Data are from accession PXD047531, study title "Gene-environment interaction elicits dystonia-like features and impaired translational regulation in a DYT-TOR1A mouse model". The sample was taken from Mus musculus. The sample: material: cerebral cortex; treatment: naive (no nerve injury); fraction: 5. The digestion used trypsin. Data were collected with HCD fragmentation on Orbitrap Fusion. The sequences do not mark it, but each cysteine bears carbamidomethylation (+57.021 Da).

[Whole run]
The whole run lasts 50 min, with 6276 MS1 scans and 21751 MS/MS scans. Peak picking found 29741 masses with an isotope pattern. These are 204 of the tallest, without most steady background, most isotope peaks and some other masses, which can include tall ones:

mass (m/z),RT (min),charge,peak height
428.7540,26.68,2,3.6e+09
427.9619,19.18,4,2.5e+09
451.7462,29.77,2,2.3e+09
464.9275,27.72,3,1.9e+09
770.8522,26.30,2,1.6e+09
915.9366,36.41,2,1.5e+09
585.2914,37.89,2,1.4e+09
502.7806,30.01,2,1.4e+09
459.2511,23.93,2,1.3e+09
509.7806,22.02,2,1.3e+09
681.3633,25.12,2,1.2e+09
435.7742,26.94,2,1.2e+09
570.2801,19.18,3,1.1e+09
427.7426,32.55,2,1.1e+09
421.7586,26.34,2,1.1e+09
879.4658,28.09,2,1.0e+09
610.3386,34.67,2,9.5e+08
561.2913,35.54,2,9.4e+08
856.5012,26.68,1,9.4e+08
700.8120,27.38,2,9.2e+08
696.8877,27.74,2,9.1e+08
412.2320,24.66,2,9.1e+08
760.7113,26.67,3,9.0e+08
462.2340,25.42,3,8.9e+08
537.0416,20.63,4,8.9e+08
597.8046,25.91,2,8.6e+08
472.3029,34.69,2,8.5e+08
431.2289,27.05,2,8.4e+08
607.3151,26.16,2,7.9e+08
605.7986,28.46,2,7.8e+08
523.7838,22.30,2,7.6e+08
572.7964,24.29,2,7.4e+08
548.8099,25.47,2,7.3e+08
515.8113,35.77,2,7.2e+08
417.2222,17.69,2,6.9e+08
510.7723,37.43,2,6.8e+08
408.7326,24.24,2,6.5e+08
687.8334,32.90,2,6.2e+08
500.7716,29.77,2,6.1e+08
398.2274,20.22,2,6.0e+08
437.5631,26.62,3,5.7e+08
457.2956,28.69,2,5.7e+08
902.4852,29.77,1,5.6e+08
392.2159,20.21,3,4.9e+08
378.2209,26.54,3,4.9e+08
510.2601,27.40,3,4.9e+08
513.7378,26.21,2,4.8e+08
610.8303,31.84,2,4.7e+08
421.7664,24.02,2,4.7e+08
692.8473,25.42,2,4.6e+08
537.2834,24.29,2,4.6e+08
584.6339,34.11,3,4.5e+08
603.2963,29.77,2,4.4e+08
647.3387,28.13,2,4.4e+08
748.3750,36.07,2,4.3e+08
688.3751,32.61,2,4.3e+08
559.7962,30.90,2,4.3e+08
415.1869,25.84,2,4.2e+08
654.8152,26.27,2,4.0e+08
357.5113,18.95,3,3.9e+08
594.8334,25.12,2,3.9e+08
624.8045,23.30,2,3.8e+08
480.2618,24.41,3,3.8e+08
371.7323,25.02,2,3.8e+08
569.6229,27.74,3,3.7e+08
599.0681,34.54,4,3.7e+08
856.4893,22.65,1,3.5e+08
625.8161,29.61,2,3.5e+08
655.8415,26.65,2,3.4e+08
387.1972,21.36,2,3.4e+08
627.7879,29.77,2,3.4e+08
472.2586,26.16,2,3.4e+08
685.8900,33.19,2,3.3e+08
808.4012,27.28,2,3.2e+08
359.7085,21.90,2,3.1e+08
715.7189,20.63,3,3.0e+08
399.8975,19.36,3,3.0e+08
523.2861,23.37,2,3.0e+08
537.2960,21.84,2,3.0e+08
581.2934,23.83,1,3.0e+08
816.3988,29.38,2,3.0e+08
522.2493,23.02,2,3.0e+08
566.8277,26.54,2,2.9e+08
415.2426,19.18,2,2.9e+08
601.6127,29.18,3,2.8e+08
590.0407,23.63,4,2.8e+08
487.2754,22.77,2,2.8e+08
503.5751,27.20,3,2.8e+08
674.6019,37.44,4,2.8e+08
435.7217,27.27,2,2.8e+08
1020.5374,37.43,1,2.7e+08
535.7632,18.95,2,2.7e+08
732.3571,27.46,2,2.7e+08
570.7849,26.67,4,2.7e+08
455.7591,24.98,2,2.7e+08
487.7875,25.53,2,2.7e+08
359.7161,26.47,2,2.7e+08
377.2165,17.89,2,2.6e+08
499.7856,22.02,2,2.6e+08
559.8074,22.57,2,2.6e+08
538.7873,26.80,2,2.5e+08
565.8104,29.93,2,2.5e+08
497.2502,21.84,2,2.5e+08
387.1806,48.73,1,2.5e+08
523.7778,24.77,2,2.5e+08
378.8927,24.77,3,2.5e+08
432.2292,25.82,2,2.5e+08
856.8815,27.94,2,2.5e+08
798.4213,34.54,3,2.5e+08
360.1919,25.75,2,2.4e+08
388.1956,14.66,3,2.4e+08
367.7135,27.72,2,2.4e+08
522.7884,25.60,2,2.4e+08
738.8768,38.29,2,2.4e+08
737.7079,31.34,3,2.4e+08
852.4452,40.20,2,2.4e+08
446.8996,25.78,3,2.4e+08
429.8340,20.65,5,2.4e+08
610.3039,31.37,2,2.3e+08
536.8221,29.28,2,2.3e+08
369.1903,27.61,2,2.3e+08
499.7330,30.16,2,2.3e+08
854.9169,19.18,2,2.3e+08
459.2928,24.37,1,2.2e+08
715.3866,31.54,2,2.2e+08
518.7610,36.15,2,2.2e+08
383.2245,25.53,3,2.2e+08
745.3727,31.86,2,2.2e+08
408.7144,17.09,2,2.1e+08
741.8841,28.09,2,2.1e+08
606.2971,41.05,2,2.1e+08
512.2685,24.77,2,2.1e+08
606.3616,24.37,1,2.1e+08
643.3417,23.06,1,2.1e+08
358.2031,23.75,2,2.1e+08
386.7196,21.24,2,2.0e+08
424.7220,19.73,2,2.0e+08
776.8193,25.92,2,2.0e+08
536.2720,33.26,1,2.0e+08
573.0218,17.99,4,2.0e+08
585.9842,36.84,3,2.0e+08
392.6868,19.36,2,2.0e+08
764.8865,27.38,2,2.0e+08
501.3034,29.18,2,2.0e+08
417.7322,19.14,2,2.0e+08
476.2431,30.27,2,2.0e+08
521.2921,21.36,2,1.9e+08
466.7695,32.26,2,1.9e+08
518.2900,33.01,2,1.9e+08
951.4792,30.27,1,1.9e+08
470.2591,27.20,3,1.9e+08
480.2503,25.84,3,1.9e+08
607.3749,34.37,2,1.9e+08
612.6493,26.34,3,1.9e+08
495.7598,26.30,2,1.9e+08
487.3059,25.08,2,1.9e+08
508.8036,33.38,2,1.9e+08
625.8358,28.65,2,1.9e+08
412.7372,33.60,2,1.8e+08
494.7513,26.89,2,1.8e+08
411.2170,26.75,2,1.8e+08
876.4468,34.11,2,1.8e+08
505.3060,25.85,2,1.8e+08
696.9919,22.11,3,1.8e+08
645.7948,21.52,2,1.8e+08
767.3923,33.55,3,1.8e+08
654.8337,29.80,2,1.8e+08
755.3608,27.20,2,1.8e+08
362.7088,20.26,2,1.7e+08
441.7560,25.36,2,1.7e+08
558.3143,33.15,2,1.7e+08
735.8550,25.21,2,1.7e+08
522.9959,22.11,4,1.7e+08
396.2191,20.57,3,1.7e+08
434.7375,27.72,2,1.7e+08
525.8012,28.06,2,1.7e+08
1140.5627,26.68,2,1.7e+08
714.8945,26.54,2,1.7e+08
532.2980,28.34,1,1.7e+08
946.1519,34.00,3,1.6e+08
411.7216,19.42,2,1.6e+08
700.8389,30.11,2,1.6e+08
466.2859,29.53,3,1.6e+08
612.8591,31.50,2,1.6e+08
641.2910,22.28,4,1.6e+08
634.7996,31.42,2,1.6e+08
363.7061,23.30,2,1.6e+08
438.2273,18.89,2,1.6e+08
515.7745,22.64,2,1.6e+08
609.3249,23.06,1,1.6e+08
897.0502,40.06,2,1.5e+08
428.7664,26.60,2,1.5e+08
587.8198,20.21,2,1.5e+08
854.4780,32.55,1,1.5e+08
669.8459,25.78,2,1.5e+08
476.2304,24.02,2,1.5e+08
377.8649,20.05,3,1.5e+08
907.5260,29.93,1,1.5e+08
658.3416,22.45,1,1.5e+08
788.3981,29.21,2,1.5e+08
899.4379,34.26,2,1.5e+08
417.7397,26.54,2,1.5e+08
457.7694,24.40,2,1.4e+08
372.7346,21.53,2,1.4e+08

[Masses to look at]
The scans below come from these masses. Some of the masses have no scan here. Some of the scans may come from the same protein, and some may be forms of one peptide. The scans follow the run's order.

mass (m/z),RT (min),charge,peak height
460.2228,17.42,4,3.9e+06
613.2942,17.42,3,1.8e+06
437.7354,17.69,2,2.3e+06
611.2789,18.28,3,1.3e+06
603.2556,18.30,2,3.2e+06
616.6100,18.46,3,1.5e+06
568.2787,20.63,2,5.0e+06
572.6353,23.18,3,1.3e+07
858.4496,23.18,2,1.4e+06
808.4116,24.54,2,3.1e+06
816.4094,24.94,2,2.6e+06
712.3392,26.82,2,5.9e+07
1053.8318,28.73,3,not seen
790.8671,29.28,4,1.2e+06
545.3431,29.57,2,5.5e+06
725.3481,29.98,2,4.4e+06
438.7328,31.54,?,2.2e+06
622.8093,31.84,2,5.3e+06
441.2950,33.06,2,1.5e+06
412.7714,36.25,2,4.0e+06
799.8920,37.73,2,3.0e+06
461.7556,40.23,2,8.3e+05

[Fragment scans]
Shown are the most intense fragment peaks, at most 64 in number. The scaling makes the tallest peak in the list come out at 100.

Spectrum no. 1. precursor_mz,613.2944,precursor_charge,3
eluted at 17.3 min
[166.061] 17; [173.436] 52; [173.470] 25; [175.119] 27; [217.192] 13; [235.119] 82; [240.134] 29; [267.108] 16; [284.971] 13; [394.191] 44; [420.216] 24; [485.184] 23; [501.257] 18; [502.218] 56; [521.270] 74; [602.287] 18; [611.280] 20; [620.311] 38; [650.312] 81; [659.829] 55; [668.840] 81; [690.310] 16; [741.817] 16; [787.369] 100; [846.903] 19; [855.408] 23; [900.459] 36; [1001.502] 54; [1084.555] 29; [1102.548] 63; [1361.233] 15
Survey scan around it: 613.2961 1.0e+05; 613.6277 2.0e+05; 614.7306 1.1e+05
Likeliest peptide: KEEDPHTTLHETASSR
How sure: firm, 99%
Fragment assignments: 175.119 y1 | 235.119 internal-PH | 240.134 b2-H2O | 267.108 internal-HE | 394.191 y7 2+ | 420.216 y4 | 485.184 b4-NH3 | 501.257 y9 2+ | 502.218 b4 | 521.270 y5 | 620.311 y11 2+ | 650.312 y6 | 659.829 y12-H2O 2+ | 668.840 y12 2+ | 787.369 y7 | 900.459 y8 | 1001.502 y9 | 1084.555 y10-H2O | 1102.548 y10

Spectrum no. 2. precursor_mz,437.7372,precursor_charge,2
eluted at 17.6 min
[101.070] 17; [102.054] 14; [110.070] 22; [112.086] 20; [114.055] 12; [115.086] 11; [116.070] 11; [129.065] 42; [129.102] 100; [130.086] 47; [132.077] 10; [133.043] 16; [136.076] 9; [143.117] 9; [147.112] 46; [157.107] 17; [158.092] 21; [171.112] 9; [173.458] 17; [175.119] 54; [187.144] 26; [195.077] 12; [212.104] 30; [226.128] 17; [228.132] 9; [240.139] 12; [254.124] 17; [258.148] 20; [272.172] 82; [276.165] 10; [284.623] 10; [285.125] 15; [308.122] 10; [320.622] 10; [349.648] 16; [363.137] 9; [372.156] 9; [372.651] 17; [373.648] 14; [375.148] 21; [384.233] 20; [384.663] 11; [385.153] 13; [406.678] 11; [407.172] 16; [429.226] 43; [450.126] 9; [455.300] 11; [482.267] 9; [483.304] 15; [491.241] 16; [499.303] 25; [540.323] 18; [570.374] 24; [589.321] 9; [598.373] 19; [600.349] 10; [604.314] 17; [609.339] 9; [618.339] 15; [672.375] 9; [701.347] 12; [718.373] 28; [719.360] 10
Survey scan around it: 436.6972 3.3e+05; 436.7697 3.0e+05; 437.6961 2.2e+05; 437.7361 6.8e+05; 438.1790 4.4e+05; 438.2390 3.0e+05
Likeliest peptide: RNIVGCR
How sure: firm, 99%
Fragment assignments: 112.086 R-NH3 immonium | 133.043 C(cam) immonium | 157.107 y1-H2O | 158.092 y1-NH3 | 175.119 y1 | 254.124 b2-NH3 | 375.148 y3-NH3 | 384.233 b3 | 429.226 prec-NH3 2+ | 483.304 b4 | 491.241 y4 | 540.323 b5 | 604.314 y5 | 701.347 y6-NH3 | 718.373 y6

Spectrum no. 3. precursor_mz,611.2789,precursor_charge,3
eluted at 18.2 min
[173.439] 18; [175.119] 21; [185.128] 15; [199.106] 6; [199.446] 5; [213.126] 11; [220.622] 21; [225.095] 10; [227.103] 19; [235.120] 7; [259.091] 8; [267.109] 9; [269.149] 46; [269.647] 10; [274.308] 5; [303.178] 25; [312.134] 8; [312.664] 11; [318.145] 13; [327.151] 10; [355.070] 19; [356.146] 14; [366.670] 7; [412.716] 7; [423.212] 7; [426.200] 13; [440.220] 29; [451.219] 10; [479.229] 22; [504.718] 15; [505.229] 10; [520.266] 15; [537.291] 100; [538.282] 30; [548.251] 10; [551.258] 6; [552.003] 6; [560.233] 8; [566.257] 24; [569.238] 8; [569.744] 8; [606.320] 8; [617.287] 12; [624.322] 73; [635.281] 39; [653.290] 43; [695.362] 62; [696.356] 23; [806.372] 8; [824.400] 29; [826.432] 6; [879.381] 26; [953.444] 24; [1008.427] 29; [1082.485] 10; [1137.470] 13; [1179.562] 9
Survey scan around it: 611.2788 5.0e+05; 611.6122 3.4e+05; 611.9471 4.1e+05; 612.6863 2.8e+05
Likeliest peptide: [+26.0157]-VSEHSSPEEEASPHQR
How sure: good, 90%
Fragment assignments: 175.119 y1 | 185.128 a2 | 199.106 internal-PE-CO | 213.126 b2 | 220.622 y3 2+ | 227.103 internal-PE | 235.120 internal-PH | 259.091 internal-EE | 267.109 internal-EH | 269.149 y4 2+ | 303.178 y2 | 312.664 y5 2+ | 318.145 b6-H2O 2+ | 327.151 b6 2+ | 356.146 internal-PEE | 366.670 b7-H2O 2+ | 423.212 y3-NH3 | 479.229 b4 | 504.718 b9 2+ | 520.266 y4-NH3 | 537.291 y4 | 548.251 b5-H2O | 560.233 b10-H2O 2+ | 566.257 b5 | 569.238 b10 2+ | 569.744 b10 2+ isotope | 624.322 y5 | 635.281 b6-H2O | 653.290 b6 | 695.362 y6 | 824.400 y7 | 879.381 b8 | 953.444 y8 | 1008.427 b9 | 1082.485 y9 | 1137.470 b10

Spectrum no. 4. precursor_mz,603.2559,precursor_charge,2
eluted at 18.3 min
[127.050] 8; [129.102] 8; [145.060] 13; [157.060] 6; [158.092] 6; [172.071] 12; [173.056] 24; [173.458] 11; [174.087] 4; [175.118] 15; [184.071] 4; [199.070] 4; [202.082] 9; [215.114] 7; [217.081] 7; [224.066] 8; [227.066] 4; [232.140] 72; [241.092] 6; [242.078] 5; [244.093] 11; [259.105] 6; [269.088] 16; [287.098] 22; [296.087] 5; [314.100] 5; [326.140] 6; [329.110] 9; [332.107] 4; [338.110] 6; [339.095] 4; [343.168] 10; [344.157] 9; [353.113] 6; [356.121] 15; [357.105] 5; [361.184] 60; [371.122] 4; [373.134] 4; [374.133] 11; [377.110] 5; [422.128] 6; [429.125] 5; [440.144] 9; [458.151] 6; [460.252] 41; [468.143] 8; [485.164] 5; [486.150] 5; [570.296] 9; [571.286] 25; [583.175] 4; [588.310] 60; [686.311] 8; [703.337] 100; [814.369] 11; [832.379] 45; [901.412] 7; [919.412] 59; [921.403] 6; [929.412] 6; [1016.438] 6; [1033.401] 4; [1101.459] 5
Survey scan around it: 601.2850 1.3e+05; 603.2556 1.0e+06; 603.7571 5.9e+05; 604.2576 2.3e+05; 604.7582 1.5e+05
Likeliest peptide: DGNSEDQVEGR
How sure: firm, 99%
Fragment assignments: 145.060 a2 | 158.092 y1-NH3 | 172.071 internal-GN | 173.056 b2 | 174.087 internal-NS-CO | 175.118 y1 | 184.071 internal-NS-H2O | 199.070 internal-SE-H2O | 202.082 internal-NS | 215.114 y2-NH3 | 217.081 internal-SE | 232.140 y2 | 244.093 internal-DQ | 259.105 a3 | 269.088 b3-H2O | 287.098 b3 | 314.100 internal-SED-H2O | 332.107 internal-SED | 344.157 y3-NH3 | 356.121 b4-H2O | 357.105 b4-NH3 | 361.184 y3 | 373.134 internal-EDQ | 374.133 b4 | 460.252 y4 | 485.164 b5-H2O | 486.150 b5-NH3 | 570.296 y5-H2O | 571.286 y5-NH3 | 588.310 y5 | 686.311 y6-NH3 | 703.337 y6 | 814.369 y7-H2O | 832.379 y7 | 919.412 y8

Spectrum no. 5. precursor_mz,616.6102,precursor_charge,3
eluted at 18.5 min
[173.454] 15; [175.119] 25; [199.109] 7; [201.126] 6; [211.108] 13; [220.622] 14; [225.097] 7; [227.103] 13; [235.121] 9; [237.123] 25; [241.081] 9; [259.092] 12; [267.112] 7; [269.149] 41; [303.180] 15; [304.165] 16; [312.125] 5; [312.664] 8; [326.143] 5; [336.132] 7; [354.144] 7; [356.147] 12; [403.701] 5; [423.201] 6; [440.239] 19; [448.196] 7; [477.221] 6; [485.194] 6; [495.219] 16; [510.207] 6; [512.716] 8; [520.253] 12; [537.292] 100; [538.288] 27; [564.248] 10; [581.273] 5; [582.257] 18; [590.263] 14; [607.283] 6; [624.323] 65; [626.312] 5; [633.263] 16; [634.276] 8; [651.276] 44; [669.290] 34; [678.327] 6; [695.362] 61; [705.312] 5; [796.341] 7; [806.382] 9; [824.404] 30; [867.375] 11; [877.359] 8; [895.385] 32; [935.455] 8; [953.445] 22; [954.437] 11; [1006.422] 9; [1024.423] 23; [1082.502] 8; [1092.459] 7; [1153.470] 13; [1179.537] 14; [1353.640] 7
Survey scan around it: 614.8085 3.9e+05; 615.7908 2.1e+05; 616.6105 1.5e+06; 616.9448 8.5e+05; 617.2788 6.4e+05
Relative to scan 3, the neutral mass is about 15.99 Da heavier. Recurring here: scan 3's y4, y4 2+, y5, y5 2+, y6, y7, y8 and y9. Shifted by that mass: that scan's b4 to 495.219, b5 to 582.257, b6 to 669.290, b8 to 895.385, b9 to 1024.423.
Likeliest peptide: [+42.0106]-VSEHSSPEEEASPHQR
How sure: good, 90%
Fragment assignments: 175.119 y1 | 199.109 internal-PE-CO | 201.126 a2 | 211.108 b2-H2O | 220.622 y3 2+ | 225.097 internal-HS | 227.103 internal-PE | 235.121 internal-PH | 241.081 internal-EE-H2O | 259.092 internal-EE | 267.112 internal-EH | 269.149 y4 2+ | 303.180 y2 | 312.664 y5 2+ | 326.143 b6-H2O 2+ | 336.132 internal-SEH-H2O | 354.144 internal-SEH | 356.147 internal-PEE | 403.701 y7-H2O 2+ | 440.239 y3 | 448.196 b8 2+ | 477.221 y8 2+ | 495.219 b4 | 512.716 b9 2+ | 537.292 y4 | 564.248 b5-H2O | 581.273 y10-H2O 2+ | 582.257 b5 | 590.263 y10 2+ | 624.323 y5 | 651.276 b6-H2O | 669.290 b6 | 678.327 y6-NH3 | 695.362 y6 | 806.382 y7-H2O | 824.404 y7 | 877.359 b8-H2O | 895.385 b8 | 953.445 y8 | 1006.422 b9-H2O | 1024.423 b9 | 1082.502 y9 | 1153.470 b10 | 1179.537 y10

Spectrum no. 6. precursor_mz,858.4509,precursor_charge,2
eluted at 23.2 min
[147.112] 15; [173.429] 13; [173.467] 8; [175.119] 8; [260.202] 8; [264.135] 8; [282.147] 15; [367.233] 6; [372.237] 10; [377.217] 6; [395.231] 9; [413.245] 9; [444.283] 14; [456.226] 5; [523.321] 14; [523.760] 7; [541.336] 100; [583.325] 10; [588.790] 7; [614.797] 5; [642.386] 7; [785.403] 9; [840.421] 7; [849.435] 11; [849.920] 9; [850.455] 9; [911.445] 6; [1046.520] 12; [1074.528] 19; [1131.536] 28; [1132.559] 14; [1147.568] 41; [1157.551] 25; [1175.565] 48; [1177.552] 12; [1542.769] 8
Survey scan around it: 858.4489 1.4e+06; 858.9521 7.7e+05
Likeliest peptide: SKRPNPCAYTPPSLK
How sure: firm, 99%
Fragment assignments: 147.112 y1 | 260.202 y2 | 264.135 internal-PPS-H2O | 282.147 internal-PPS | 372.237 b3 | 395.231 internal-PPSL | 444.283 y4 | 456.226 b8 2+ | 523.321 y5-H2O | 541.336 y5 | 583.325 b5 | 642.386 y6 | 785.403 b14 2+ | 840.421 b7 | 849.435 prec-H2O 2+ | 849.920 prec-NH3 2+ | 911.445 b8 | 1046.520 a9 | 1074.528 b9 | 1147.568 a10 | 1157.551 b10-H2O | 1175.565 b10

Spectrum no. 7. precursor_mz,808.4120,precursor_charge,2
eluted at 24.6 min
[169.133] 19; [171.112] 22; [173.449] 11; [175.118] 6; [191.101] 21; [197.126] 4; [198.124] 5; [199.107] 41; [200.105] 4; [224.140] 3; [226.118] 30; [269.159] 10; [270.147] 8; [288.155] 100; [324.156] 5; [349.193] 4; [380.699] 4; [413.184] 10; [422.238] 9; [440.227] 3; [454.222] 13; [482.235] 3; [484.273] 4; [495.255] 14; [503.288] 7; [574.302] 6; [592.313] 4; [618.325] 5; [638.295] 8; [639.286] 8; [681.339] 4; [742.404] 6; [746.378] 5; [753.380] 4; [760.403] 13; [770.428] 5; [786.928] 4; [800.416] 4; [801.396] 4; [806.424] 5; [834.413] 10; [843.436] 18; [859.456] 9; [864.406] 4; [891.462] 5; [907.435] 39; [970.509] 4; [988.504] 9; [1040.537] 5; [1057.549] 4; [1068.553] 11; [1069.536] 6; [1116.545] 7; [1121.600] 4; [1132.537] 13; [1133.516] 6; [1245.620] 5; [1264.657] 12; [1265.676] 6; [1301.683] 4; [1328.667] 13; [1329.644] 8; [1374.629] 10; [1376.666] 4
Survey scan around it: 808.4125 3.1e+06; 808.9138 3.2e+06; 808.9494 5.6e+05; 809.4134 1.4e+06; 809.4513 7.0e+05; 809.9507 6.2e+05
Likeliest peptide: [+26.0157]-GGKPEPPAM[+15.9949]PQPVPTA
How sure: good, 90%
Fragment assignments: 171.112 internal-PT-CO | 191.101 y2 | 198.124 internal-PQ-CO | 199.107 internal-PT | 226.118 internal-PQ | 269.159 b3 | 270.147 y3-H2O | 288.155 y3 | 324.156 internal-PEP | 349.193 b4-NH3 | 380.699 b8 2+ | 413.184 internal-PPAM[+15.9949] | 422.238 internal-PQPV | 454.222 b9 2+ | 484.273 y5 | 495.255 b5 | 574.302 b6-H2O | 592.313 b6 | 638.295 internal-PPAM[+15.9949]PQ | 760.403 b8 | 843.436 b9-CH4SO | 907.435 b9 | 1068.553 b11-CH4SO | 1132.537 b11 | 1328.667 b13 | 1329.644 y13-H2O

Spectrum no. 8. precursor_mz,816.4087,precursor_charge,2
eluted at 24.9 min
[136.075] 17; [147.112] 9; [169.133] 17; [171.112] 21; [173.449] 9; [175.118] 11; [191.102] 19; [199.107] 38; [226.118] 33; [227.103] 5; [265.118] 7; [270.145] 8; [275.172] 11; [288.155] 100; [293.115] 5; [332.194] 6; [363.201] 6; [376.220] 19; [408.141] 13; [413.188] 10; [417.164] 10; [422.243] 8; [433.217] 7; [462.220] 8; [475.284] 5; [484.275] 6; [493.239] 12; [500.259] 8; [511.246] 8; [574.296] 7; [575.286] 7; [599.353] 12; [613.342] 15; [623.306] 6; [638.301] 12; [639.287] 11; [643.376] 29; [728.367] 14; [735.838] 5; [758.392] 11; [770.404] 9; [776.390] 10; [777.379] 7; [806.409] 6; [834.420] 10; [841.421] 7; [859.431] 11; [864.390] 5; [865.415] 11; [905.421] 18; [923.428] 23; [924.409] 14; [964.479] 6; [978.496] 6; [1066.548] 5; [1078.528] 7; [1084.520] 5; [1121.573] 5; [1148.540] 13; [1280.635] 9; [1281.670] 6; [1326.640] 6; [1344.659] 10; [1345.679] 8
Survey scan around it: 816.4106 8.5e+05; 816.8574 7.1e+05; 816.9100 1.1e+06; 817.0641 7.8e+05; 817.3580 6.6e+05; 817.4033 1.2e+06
Compared with scan 7, this peptide measures about 15.99 Da heavier. Shared peaks include that scan's y2, y3 and y5. Moved by the same mass, divided by the ion's charge: scan 7's b5 to 511.246, b8 to 776.390, b9 to 923.428, b9 2+ to 462.220, b11 to 1148.540.
Likeliest peptide: GGK[+42.0106]PEPPAM[+15.9949]PQPVPTA
How sure: tentative, 60%
Alternative assignments: [+42.0106]-GGKPEPPAM[+15.9949]PQPVPTA (speculative, 25%)
The peaks do not settle the modification site.
Fragment assignments (top candidate): 191.102 y2 | 270.145 y3-H2O | 288.155 y3 | 462.220 b9 2+ | 484.275 y5 | 493.239 b5-H2O | 511.246 b5 | 623.306 b12 2+ | 758.392 b8-H2O | 776.390 b8 | 859.431 b9-CH4SO | 905.421 b9-H2O | 923.428 b9 | 1121.573 y11 | 1148.540 b11 | 1326.640 b13-H2O | 1344.659 b13

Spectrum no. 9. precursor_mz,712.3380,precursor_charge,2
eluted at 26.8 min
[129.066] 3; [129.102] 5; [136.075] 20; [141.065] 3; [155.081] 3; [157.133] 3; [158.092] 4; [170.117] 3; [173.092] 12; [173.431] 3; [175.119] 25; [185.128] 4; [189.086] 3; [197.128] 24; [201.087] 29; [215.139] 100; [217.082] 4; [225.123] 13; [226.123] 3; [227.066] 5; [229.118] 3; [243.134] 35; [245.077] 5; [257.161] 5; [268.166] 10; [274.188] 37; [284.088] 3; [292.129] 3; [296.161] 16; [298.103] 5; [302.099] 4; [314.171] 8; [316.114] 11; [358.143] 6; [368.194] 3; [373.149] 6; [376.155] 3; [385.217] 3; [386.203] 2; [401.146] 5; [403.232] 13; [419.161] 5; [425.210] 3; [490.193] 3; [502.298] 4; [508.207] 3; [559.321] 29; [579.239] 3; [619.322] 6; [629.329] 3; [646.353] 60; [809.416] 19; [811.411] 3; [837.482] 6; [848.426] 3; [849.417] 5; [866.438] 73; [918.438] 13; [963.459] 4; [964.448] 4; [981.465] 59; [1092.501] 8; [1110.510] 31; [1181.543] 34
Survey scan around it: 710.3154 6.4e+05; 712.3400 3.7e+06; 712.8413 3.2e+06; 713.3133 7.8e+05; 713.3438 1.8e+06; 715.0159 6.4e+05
Likeliest peptide: ELAEDGYSGVEVR
How sure: firm, 99%
Fragment assignments: 136.075 Y immonium | 157.133 internal-LA-CO | 158.092 y1-NH3 | 173.092 internal-AE-CO | 175.119 y1 | 185.128 internal-LA | 201.087 internal-AE | 215.139 a2 | 217.082 internal-ED-CO | 225.123 b2-H2O | 227.066 internal-ED-H2O | 229.118 internal-VE | 243.134 b2 | 245.077 internal-ED | 257.161 y2-NH3 | 274.188 y2 | 284.088 internal-EDG-H2O | 296.161 b3-H2O | 298.103 internal-AED-H2O | 302.099 internal-EDG | 314.171 b3 | 316.114 internal-AED | 385.217 y3-H2O | 386.203 y3-NH3 | 403.232 y3 | 502.298 y4 | 559.321 y5 | 629.329 y6-NH3 | 646.353 y6 | 809.416 y7 | 848.426 y8-H2O | 849.417 y8-NH3 | 866.438 y8 | 963.459 y9-H2O | 981.465 y9 | 1092.501 y10-H2O | 1110.510 y10 | 1181.543 y11

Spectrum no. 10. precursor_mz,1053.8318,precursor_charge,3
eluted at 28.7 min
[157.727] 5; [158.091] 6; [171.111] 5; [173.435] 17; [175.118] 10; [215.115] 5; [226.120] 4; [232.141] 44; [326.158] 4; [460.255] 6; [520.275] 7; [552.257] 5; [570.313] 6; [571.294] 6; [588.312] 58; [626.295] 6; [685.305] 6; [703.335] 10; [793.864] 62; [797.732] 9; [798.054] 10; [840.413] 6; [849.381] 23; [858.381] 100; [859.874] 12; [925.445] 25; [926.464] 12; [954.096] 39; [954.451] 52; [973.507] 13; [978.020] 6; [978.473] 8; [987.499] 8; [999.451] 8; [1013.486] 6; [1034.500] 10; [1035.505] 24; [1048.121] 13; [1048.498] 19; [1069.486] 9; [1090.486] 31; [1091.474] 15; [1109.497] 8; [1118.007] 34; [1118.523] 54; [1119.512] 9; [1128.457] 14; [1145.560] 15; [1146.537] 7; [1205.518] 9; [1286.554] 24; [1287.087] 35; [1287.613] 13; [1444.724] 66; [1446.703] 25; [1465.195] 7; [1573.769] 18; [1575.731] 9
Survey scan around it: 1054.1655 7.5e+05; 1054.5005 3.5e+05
Compared with scan 4, the neutral mass is about 1953.98 Da heavier. The peaks in common include that scan's y1, y2, y4, y5 and y6.
Likeliest peptide: GLEGPWERPPPLDEPQRDGNSEDQVEGR
How sure: good, 90%
Fragment assignments: 158.091 y1-NH3 | 171.111 b2 | 175.118 y1 | 215.115 y2-NH3 | 226.120 internal-PQ | 232.141 y2 | 460.255 y4 | 520.275 internal-PPPLD | 571.294 y5-NH3 | 588.312 y5 | 703.335 y6 | 793.864 y14 2+ | 849.381 y15-H2O 2+ | 858.381 y15 2+ | 925.445 b8 | 1035.505 b18 2+ | 1069.486 y19 2+ | 1090.486 y10 | 1109.497 y20-NH3 2+ | 1118.007 y20 2+ | 1205.518 y11 | 1444.724 b13 | 1573.769 b14

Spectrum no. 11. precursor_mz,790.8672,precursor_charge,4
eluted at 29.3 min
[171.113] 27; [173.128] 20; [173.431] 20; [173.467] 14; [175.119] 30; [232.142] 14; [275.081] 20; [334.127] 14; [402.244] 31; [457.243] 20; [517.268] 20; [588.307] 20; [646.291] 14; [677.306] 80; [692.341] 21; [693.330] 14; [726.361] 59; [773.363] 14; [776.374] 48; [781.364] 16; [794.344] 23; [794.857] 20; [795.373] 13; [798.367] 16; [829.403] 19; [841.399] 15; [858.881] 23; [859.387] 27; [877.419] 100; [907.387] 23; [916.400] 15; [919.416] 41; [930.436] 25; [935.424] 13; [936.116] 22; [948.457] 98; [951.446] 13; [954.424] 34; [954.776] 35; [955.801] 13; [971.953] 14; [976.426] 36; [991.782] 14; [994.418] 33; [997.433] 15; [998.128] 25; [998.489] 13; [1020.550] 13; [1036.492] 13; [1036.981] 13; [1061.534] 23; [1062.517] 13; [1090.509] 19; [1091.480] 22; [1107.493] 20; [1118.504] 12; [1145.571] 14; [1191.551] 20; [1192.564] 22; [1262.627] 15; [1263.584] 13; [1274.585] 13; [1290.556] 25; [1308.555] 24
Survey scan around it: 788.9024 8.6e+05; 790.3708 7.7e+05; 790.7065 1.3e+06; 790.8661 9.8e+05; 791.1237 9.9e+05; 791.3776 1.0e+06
Compared with scan 10, this peptide measures about 0.97 Da heavier. Shared peaks include scan 10's b2, y1, y2 and y5. Moved by the same mass, divided by the ion's charge: scan 10's y14 2+ to 794.344, y15 2+ to 858.881, y20 2+ to 1118.504.
Likeliest peptide: GLEGPWERPPPLDEPQRDGN[+0.9840]SEDQVEGR
How sure: fair, 80%
Alternative assignments: another sequence or form (speculative, 20%)
Fragment assignments: 171.113 b2 | 175.119 y1 | 232.142 y2 | 588.307 y5 | 794.344 y14 2+ | 858.881 y15 2+ | 859.387 y15 2+ isotope | 907.387 y16-H2O 2+ | 916.400 y16 2+ | 919.416 y8 | 935.424 y24 3+ | 954.424 y25 3+ | 1091.480 y10 | 1118.504 y20 2+

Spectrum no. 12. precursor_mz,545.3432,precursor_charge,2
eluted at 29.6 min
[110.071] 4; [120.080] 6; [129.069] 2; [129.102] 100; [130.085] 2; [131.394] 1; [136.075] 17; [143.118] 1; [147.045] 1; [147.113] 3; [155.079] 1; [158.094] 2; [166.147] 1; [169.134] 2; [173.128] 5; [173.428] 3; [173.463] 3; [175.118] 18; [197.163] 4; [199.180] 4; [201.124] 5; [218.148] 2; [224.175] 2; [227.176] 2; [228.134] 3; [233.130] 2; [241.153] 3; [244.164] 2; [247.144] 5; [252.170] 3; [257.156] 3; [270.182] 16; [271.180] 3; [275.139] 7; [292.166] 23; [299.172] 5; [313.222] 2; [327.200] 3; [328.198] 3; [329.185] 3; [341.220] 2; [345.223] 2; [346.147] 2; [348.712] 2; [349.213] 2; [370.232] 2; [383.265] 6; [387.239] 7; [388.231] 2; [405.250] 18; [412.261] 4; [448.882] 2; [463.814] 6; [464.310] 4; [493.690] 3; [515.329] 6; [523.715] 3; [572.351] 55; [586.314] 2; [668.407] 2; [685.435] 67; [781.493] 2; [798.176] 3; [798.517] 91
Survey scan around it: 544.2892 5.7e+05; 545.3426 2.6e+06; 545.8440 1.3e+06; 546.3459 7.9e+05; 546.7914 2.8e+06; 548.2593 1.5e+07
Likeliest peptide: YKLLGGLAVR
How sure: firm, 99%
Fragment assignments: 136.075 Y immonium | 158.094 y1-NH3 | 175.118 y1 | 199.180 internal-LL-CO | 227.176 internal-LL | 228.134 internal-LGG | 257.156 y2-NH3 | 275.139 b2-NH3 | 292.166 b2 | 299.172 internal-GGLA | 328.198 y3-NH3 | 341.220 internal-LLGG | 345.223 y3 | 387.239 b3-H2O | 405.250 b3 | 463.814 y9 2+ | 515.329 y5 | 572.351 y6 | 668.407 y7-NH3 | 685.435 y7 | 781.493 y8-NH3 | 798.517 y8

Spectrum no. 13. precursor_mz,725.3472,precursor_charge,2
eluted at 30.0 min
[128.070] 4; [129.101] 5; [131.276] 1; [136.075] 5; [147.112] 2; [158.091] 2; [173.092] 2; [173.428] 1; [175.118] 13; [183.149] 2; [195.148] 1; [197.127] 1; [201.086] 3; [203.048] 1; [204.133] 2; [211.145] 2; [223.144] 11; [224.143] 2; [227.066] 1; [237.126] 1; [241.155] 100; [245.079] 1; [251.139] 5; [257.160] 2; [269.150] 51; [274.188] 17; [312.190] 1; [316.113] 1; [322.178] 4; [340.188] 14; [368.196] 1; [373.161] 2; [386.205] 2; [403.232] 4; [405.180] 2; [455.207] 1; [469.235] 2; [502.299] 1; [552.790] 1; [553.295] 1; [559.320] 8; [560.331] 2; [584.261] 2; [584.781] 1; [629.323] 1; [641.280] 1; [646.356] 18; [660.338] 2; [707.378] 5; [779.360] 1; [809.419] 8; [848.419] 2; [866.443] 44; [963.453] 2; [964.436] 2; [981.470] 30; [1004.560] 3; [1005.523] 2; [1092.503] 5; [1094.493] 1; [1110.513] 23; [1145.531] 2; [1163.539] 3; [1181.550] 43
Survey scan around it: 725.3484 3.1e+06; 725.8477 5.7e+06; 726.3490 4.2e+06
Relative to scan 9, this peptide measures about 26.02 Da heavier. The peaks in common include that scan's y4, y5, y6, y7, y8, y9, y10 and y11. Moved by the same mass: that scan's b2 to 269.150, b3 to 340.188.
Likeliest peptide: [+26.0157]-ELAEDGYSGVEVR
How sure: good, 85%
Alternative assignments: another sequence or form (speculative, 15%)
Fragment assignments: 128.070 a1 | 136.075 Y immonium | 158.091 y1-NH3 | 173.092 internal-AE-CO | 175.118 y1 | 201.086 internal-AE | 227.066 internal-ED-H2O | 241.155 a2 | 245.079 internal-ED | 251.139 b2-H2O | 257.160 y2-NH3 | 269.150 b2 | 274.188 y2 | 312.190 a3 | 316.113 internal-AED | 322.178 b3-H2O | 340.188 b3 | 386.205 y3-NH3 | 403.232 y3 | 469.235 b4 | 502.299 y4 | 559.320 y5 | 584.261 b5 | 629.323 y6-NH3 | 641.280 b6 | 646.356 y6 | 809.419 y7 | 848.419 y8-H2O | 866.443 y8 | 963.453 y9-H2O | 964.436 y9-NH3 | 981.470 y9 | 1092.503 y10-H2O | 1110.513 y10 | 1163.539 y11-H2O | 1181.550 y11

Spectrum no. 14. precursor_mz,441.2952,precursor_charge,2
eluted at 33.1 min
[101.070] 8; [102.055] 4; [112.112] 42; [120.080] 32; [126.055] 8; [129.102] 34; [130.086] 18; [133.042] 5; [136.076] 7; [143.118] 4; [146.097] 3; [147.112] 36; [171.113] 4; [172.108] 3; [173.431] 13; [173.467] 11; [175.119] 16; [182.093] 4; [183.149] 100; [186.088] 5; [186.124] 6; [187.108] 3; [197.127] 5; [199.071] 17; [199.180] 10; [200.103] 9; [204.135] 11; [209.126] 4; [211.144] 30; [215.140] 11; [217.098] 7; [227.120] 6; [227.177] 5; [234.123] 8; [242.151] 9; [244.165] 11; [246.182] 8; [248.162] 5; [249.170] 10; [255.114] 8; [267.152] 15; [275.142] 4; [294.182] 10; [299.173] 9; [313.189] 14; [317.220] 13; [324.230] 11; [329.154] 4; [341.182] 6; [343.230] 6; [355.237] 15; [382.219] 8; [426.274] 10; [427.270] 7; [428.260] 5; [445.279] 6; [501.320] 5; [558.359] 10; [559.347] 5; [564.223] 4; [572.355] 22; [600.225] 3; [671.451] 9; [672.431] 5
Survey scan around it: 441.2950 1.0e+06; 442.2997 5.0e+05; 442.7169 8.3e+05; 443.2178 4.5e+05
Likeliest peptide: LPLGALK[+42.0106]K
How sure: speculative, 35%
Alternative assignments: another sequence or form (fair, 65%)
Fragment assignments: 129.102 y1-H2O | 130.086 y1-NH3 | 143.118 K(ac) immonium | 147.112 y1 | 183.149 a2 | 211.144 b2 | 242.151 internal-LGA | 317.220 y2 | 324.230 b3 | 355.237 internal-ALK[+42.0106] | 558.359 y5 | 671.451 y6

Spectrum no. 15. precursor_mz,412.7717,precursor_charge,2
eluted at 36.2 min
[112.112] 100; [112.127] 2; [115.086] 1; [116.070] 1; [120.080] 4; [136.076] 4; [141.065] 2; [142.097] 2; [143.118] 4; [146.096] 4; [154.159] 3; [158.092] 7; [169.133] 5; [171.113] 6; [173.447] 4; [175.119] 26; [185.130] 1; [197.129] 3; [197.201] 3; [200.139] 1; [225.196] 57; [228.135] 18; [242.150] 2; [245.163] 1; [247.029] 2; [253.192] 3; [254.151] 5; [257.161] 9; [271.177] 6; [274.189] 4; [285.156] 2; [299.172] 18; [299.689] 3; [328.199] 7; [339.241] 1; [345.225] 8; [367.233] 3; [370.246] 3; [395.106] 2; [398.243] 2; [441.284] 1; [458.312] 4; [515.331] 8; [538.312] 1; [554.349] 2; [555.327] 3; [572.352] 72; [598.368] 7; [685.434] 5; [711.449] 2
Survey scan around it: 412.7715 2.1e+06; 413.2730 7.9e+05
Against scan 12, the neutral mass is about 265.14 Da lighter. Recurring here: that scan's y1, y3, y5, y6 and y7.
Likeliest peptide: [+26.0157]-LLGGLAVR
How sure: good, 90%
Fragment assignments: 112.112 a1 | 143.118 internal-LG-CO | 158.092 y1-NH3 | 171.113 internal-LG | 175.119 y1 | 185.130 internal-LA | 225.196 a2 | 228.135 internal-LGG | 242.150 internal-GLA | 253.192 b2 | 257.161 y2-NH3 | 274.189 y2 | 299.172 internal-GGLA | 328.199 y3-NH3 | 339.241 a4 | 345.225 y3 | 367.233 b4 | 441.284 y4-NH3 | 458.312 y4 | 515.331 y5 | 555.327 y6-NH3 | 572.352 y6 | 685.434 y7

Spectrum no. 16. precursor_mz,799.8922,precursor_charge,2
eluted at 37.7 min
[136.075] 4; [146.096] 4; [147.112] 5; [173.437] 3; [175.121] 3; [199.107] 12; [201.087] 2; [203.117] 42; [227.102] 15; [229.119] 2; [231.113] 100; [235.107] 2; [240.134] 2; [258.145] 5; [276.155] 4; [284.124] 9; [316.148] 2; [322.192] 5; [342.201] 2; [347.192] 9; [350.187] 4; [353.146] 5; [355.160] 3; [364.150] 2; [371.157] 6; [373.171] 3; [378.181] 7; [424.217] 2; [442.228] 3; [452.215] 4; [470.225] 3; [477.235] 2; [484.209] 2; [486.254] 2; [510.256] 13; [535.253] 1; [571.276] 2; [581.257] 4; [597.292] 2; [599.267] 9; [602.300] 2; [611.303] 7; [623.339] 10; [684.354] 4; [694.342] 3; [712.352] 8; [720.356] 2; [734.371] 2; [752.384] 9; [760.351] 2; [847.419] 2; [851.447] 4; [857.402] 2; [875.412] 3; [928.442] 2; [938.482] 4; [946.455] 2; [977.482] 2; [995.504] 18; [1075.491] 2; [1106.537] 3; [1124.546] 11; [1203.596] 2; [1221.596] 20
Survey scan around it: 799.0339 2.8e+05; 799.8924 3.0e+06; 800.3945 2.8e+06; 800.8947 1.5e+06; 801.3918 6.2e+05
Likeliest peptide: [+26.0157]-FGFPEGSVELYAEK
How sure: good, 85%
Alternative assignments: another sequence or form (speculative, 15%)
Fragment assignments: 136.075 Y immonium | 146.096 a1 | 147.112 y1 | 199.107 internal-PE-CO | 201.087 internal-AE | 203.117 a2 | 227.102 internal-PE | 229.119 internal-VE | 231.113 b2 | 235.107 internal-YA | 258.145 y2-H2O | 276.155 y2 | 284.124 internal-PEG | 316.148 internal-SVE | 342.201 internal-VEL | 347.192 y3 | 350.187 a3 | 364.150 internal-YAE | 371.157 internal-PEGS | 373.171 internal-EGSV | 378.181 b3 | 470.225 internal-PEGSV | 477.235 internal-ELYA | 510.256 y4 | 599.267 internal-PEGSVE | 602.300 y11-H2O 2+ | 611.303 y11 2+ | 623.339 y5 | 734.371 y6-H2O | 752.384 y6 | 851.447 y7 | 938.482 y8 | 995.504 y9 | 1106.537 y10-H2O | 1124.546 y10 | 1203.596 y11-H2O | 1221.596 y11

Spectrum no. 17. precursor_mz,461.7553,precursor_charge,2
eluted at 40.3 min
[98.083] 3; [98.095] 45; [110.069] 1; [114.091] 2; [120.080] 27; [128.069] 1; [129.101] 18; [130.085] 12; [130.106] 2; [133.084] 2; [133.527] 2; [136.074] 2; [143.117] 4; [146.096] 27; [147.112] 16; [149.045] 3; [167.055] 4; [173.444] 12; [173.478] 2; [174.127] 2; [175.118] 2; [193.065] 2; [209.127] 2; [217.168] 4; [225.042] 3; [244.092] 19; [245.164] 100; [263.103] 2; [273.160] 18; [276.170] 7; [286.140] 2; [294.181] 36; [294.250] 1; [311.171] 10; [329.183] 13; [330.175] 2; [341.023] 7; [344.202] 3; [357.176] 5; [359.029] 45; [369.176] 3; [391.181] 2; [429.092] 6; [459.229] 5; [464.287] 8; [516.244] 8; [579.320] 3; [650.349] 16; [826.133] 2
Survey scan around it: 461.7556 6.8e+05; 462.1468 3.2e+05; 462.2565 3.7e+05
Likeliest peptide: [+26.0157]-FVADGIFK
How sure: good, 90%
Fragment assignments: 120.080 F immonium | 129.101 y1-H2O | 130.085 y1-NH3 | 130.106 y1-H2O isotope | 146.096 a1 | 147.112 y1 | 244.092 internal-ADG | 245.164 a2 | 273.160 b2 | 276.170 y2-H2O | 286.140 internal-VAD | 294.181 y2 | 344.202 b3 | 357.176 internal-ADGI | 459.229 b4 | 464.287 y4 | 516.244 b5 | 579.320 y5 | 650.349 y6

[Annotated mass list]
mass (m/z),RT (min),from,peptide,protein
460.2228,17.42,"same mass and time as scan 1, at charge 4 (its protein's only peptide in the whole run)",KEEDPHTTLHETASSR,Plpp1 (rests on one peptide)
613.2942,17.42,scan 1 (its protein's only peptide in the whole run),KEEDPHTTLHETASSR,Plpp1 (rests on one peptide)
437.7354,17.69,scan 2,RNIVGCR,Spin1 (or a close relative)
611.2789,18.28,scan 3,[+26.0157]-VSEHSSPEEEASPHQR,Ppp1r1b
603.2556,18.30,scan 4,DGNSEDQVEGR,Ppp1r1b
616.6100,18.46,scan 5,[+42.0106]-VSEHSSPEEEASPHQR,Ppp1r1b
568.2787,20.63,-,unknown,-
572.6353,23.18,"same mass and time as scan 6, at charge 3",SKRPNPCAYTPPSLK,Ppp1r1b
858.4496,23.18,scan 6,SKRPNPCAYTPPSLK,Ppp1r1b
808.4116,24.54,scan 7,[+26.0157]-GGKPEPPAM[+15.9949]PQPVPTA,Rps3
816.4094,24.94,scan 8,GGK[+42.0106]PEPPAM[+15.9949]PQPVPTA (site uncertain),Rps3
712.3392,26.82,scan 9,ELAEDGYSGVEVR,Rps3
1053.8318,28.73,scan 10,GLEGPWERPPPLDEPQRDGNSEDQVEGR,Ppp1r1b
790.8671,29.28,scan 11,GLEGPWERPPPLDEPQRDGN[+0.9840]SEDQVEGR (uncertain),"Ppp1r1b, if the peptide is right"
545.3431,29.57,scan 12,YKLLGGLAVR,Rps3
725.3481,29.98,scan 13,[+26.0157]-ELAEDGYSGVEVR,Rps3
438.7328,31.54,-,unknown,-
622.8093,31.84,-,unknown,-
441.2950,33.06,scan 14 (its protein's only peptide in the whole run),LPLGALK[+42.0106]K (only a guess),"Pramel15, if the peptide is right (rests on one peptide)"
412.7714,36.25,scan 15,[+26.0157]-LLGGLAVR,Rps3
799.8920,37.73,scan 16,[+26.0157]-FGFPEGSVELYAEK,Rps3
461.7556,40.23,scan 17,[+26.0157]-FVADGIFK,Rps3

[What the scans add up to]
- Scans 3, 4, 5, 6 and 10: 4 peptides of Protein phosphatase 1 regulatory subunit 1B (Ppp1r1b, Q60829). These scans cover residues 41-56, 66-80 and 151-178 of its 194 residues. Scan 11 may belong here too.
- Scans 7, 8, 9, 12, 13, 15, 16 and 17: 6 peptides of Small ribosomal subunit protein uS3 (Rps3, P62908). These scans cover residues 11-18, 28-40, 77-90, 107-116 and 228-243 of its 243 residues.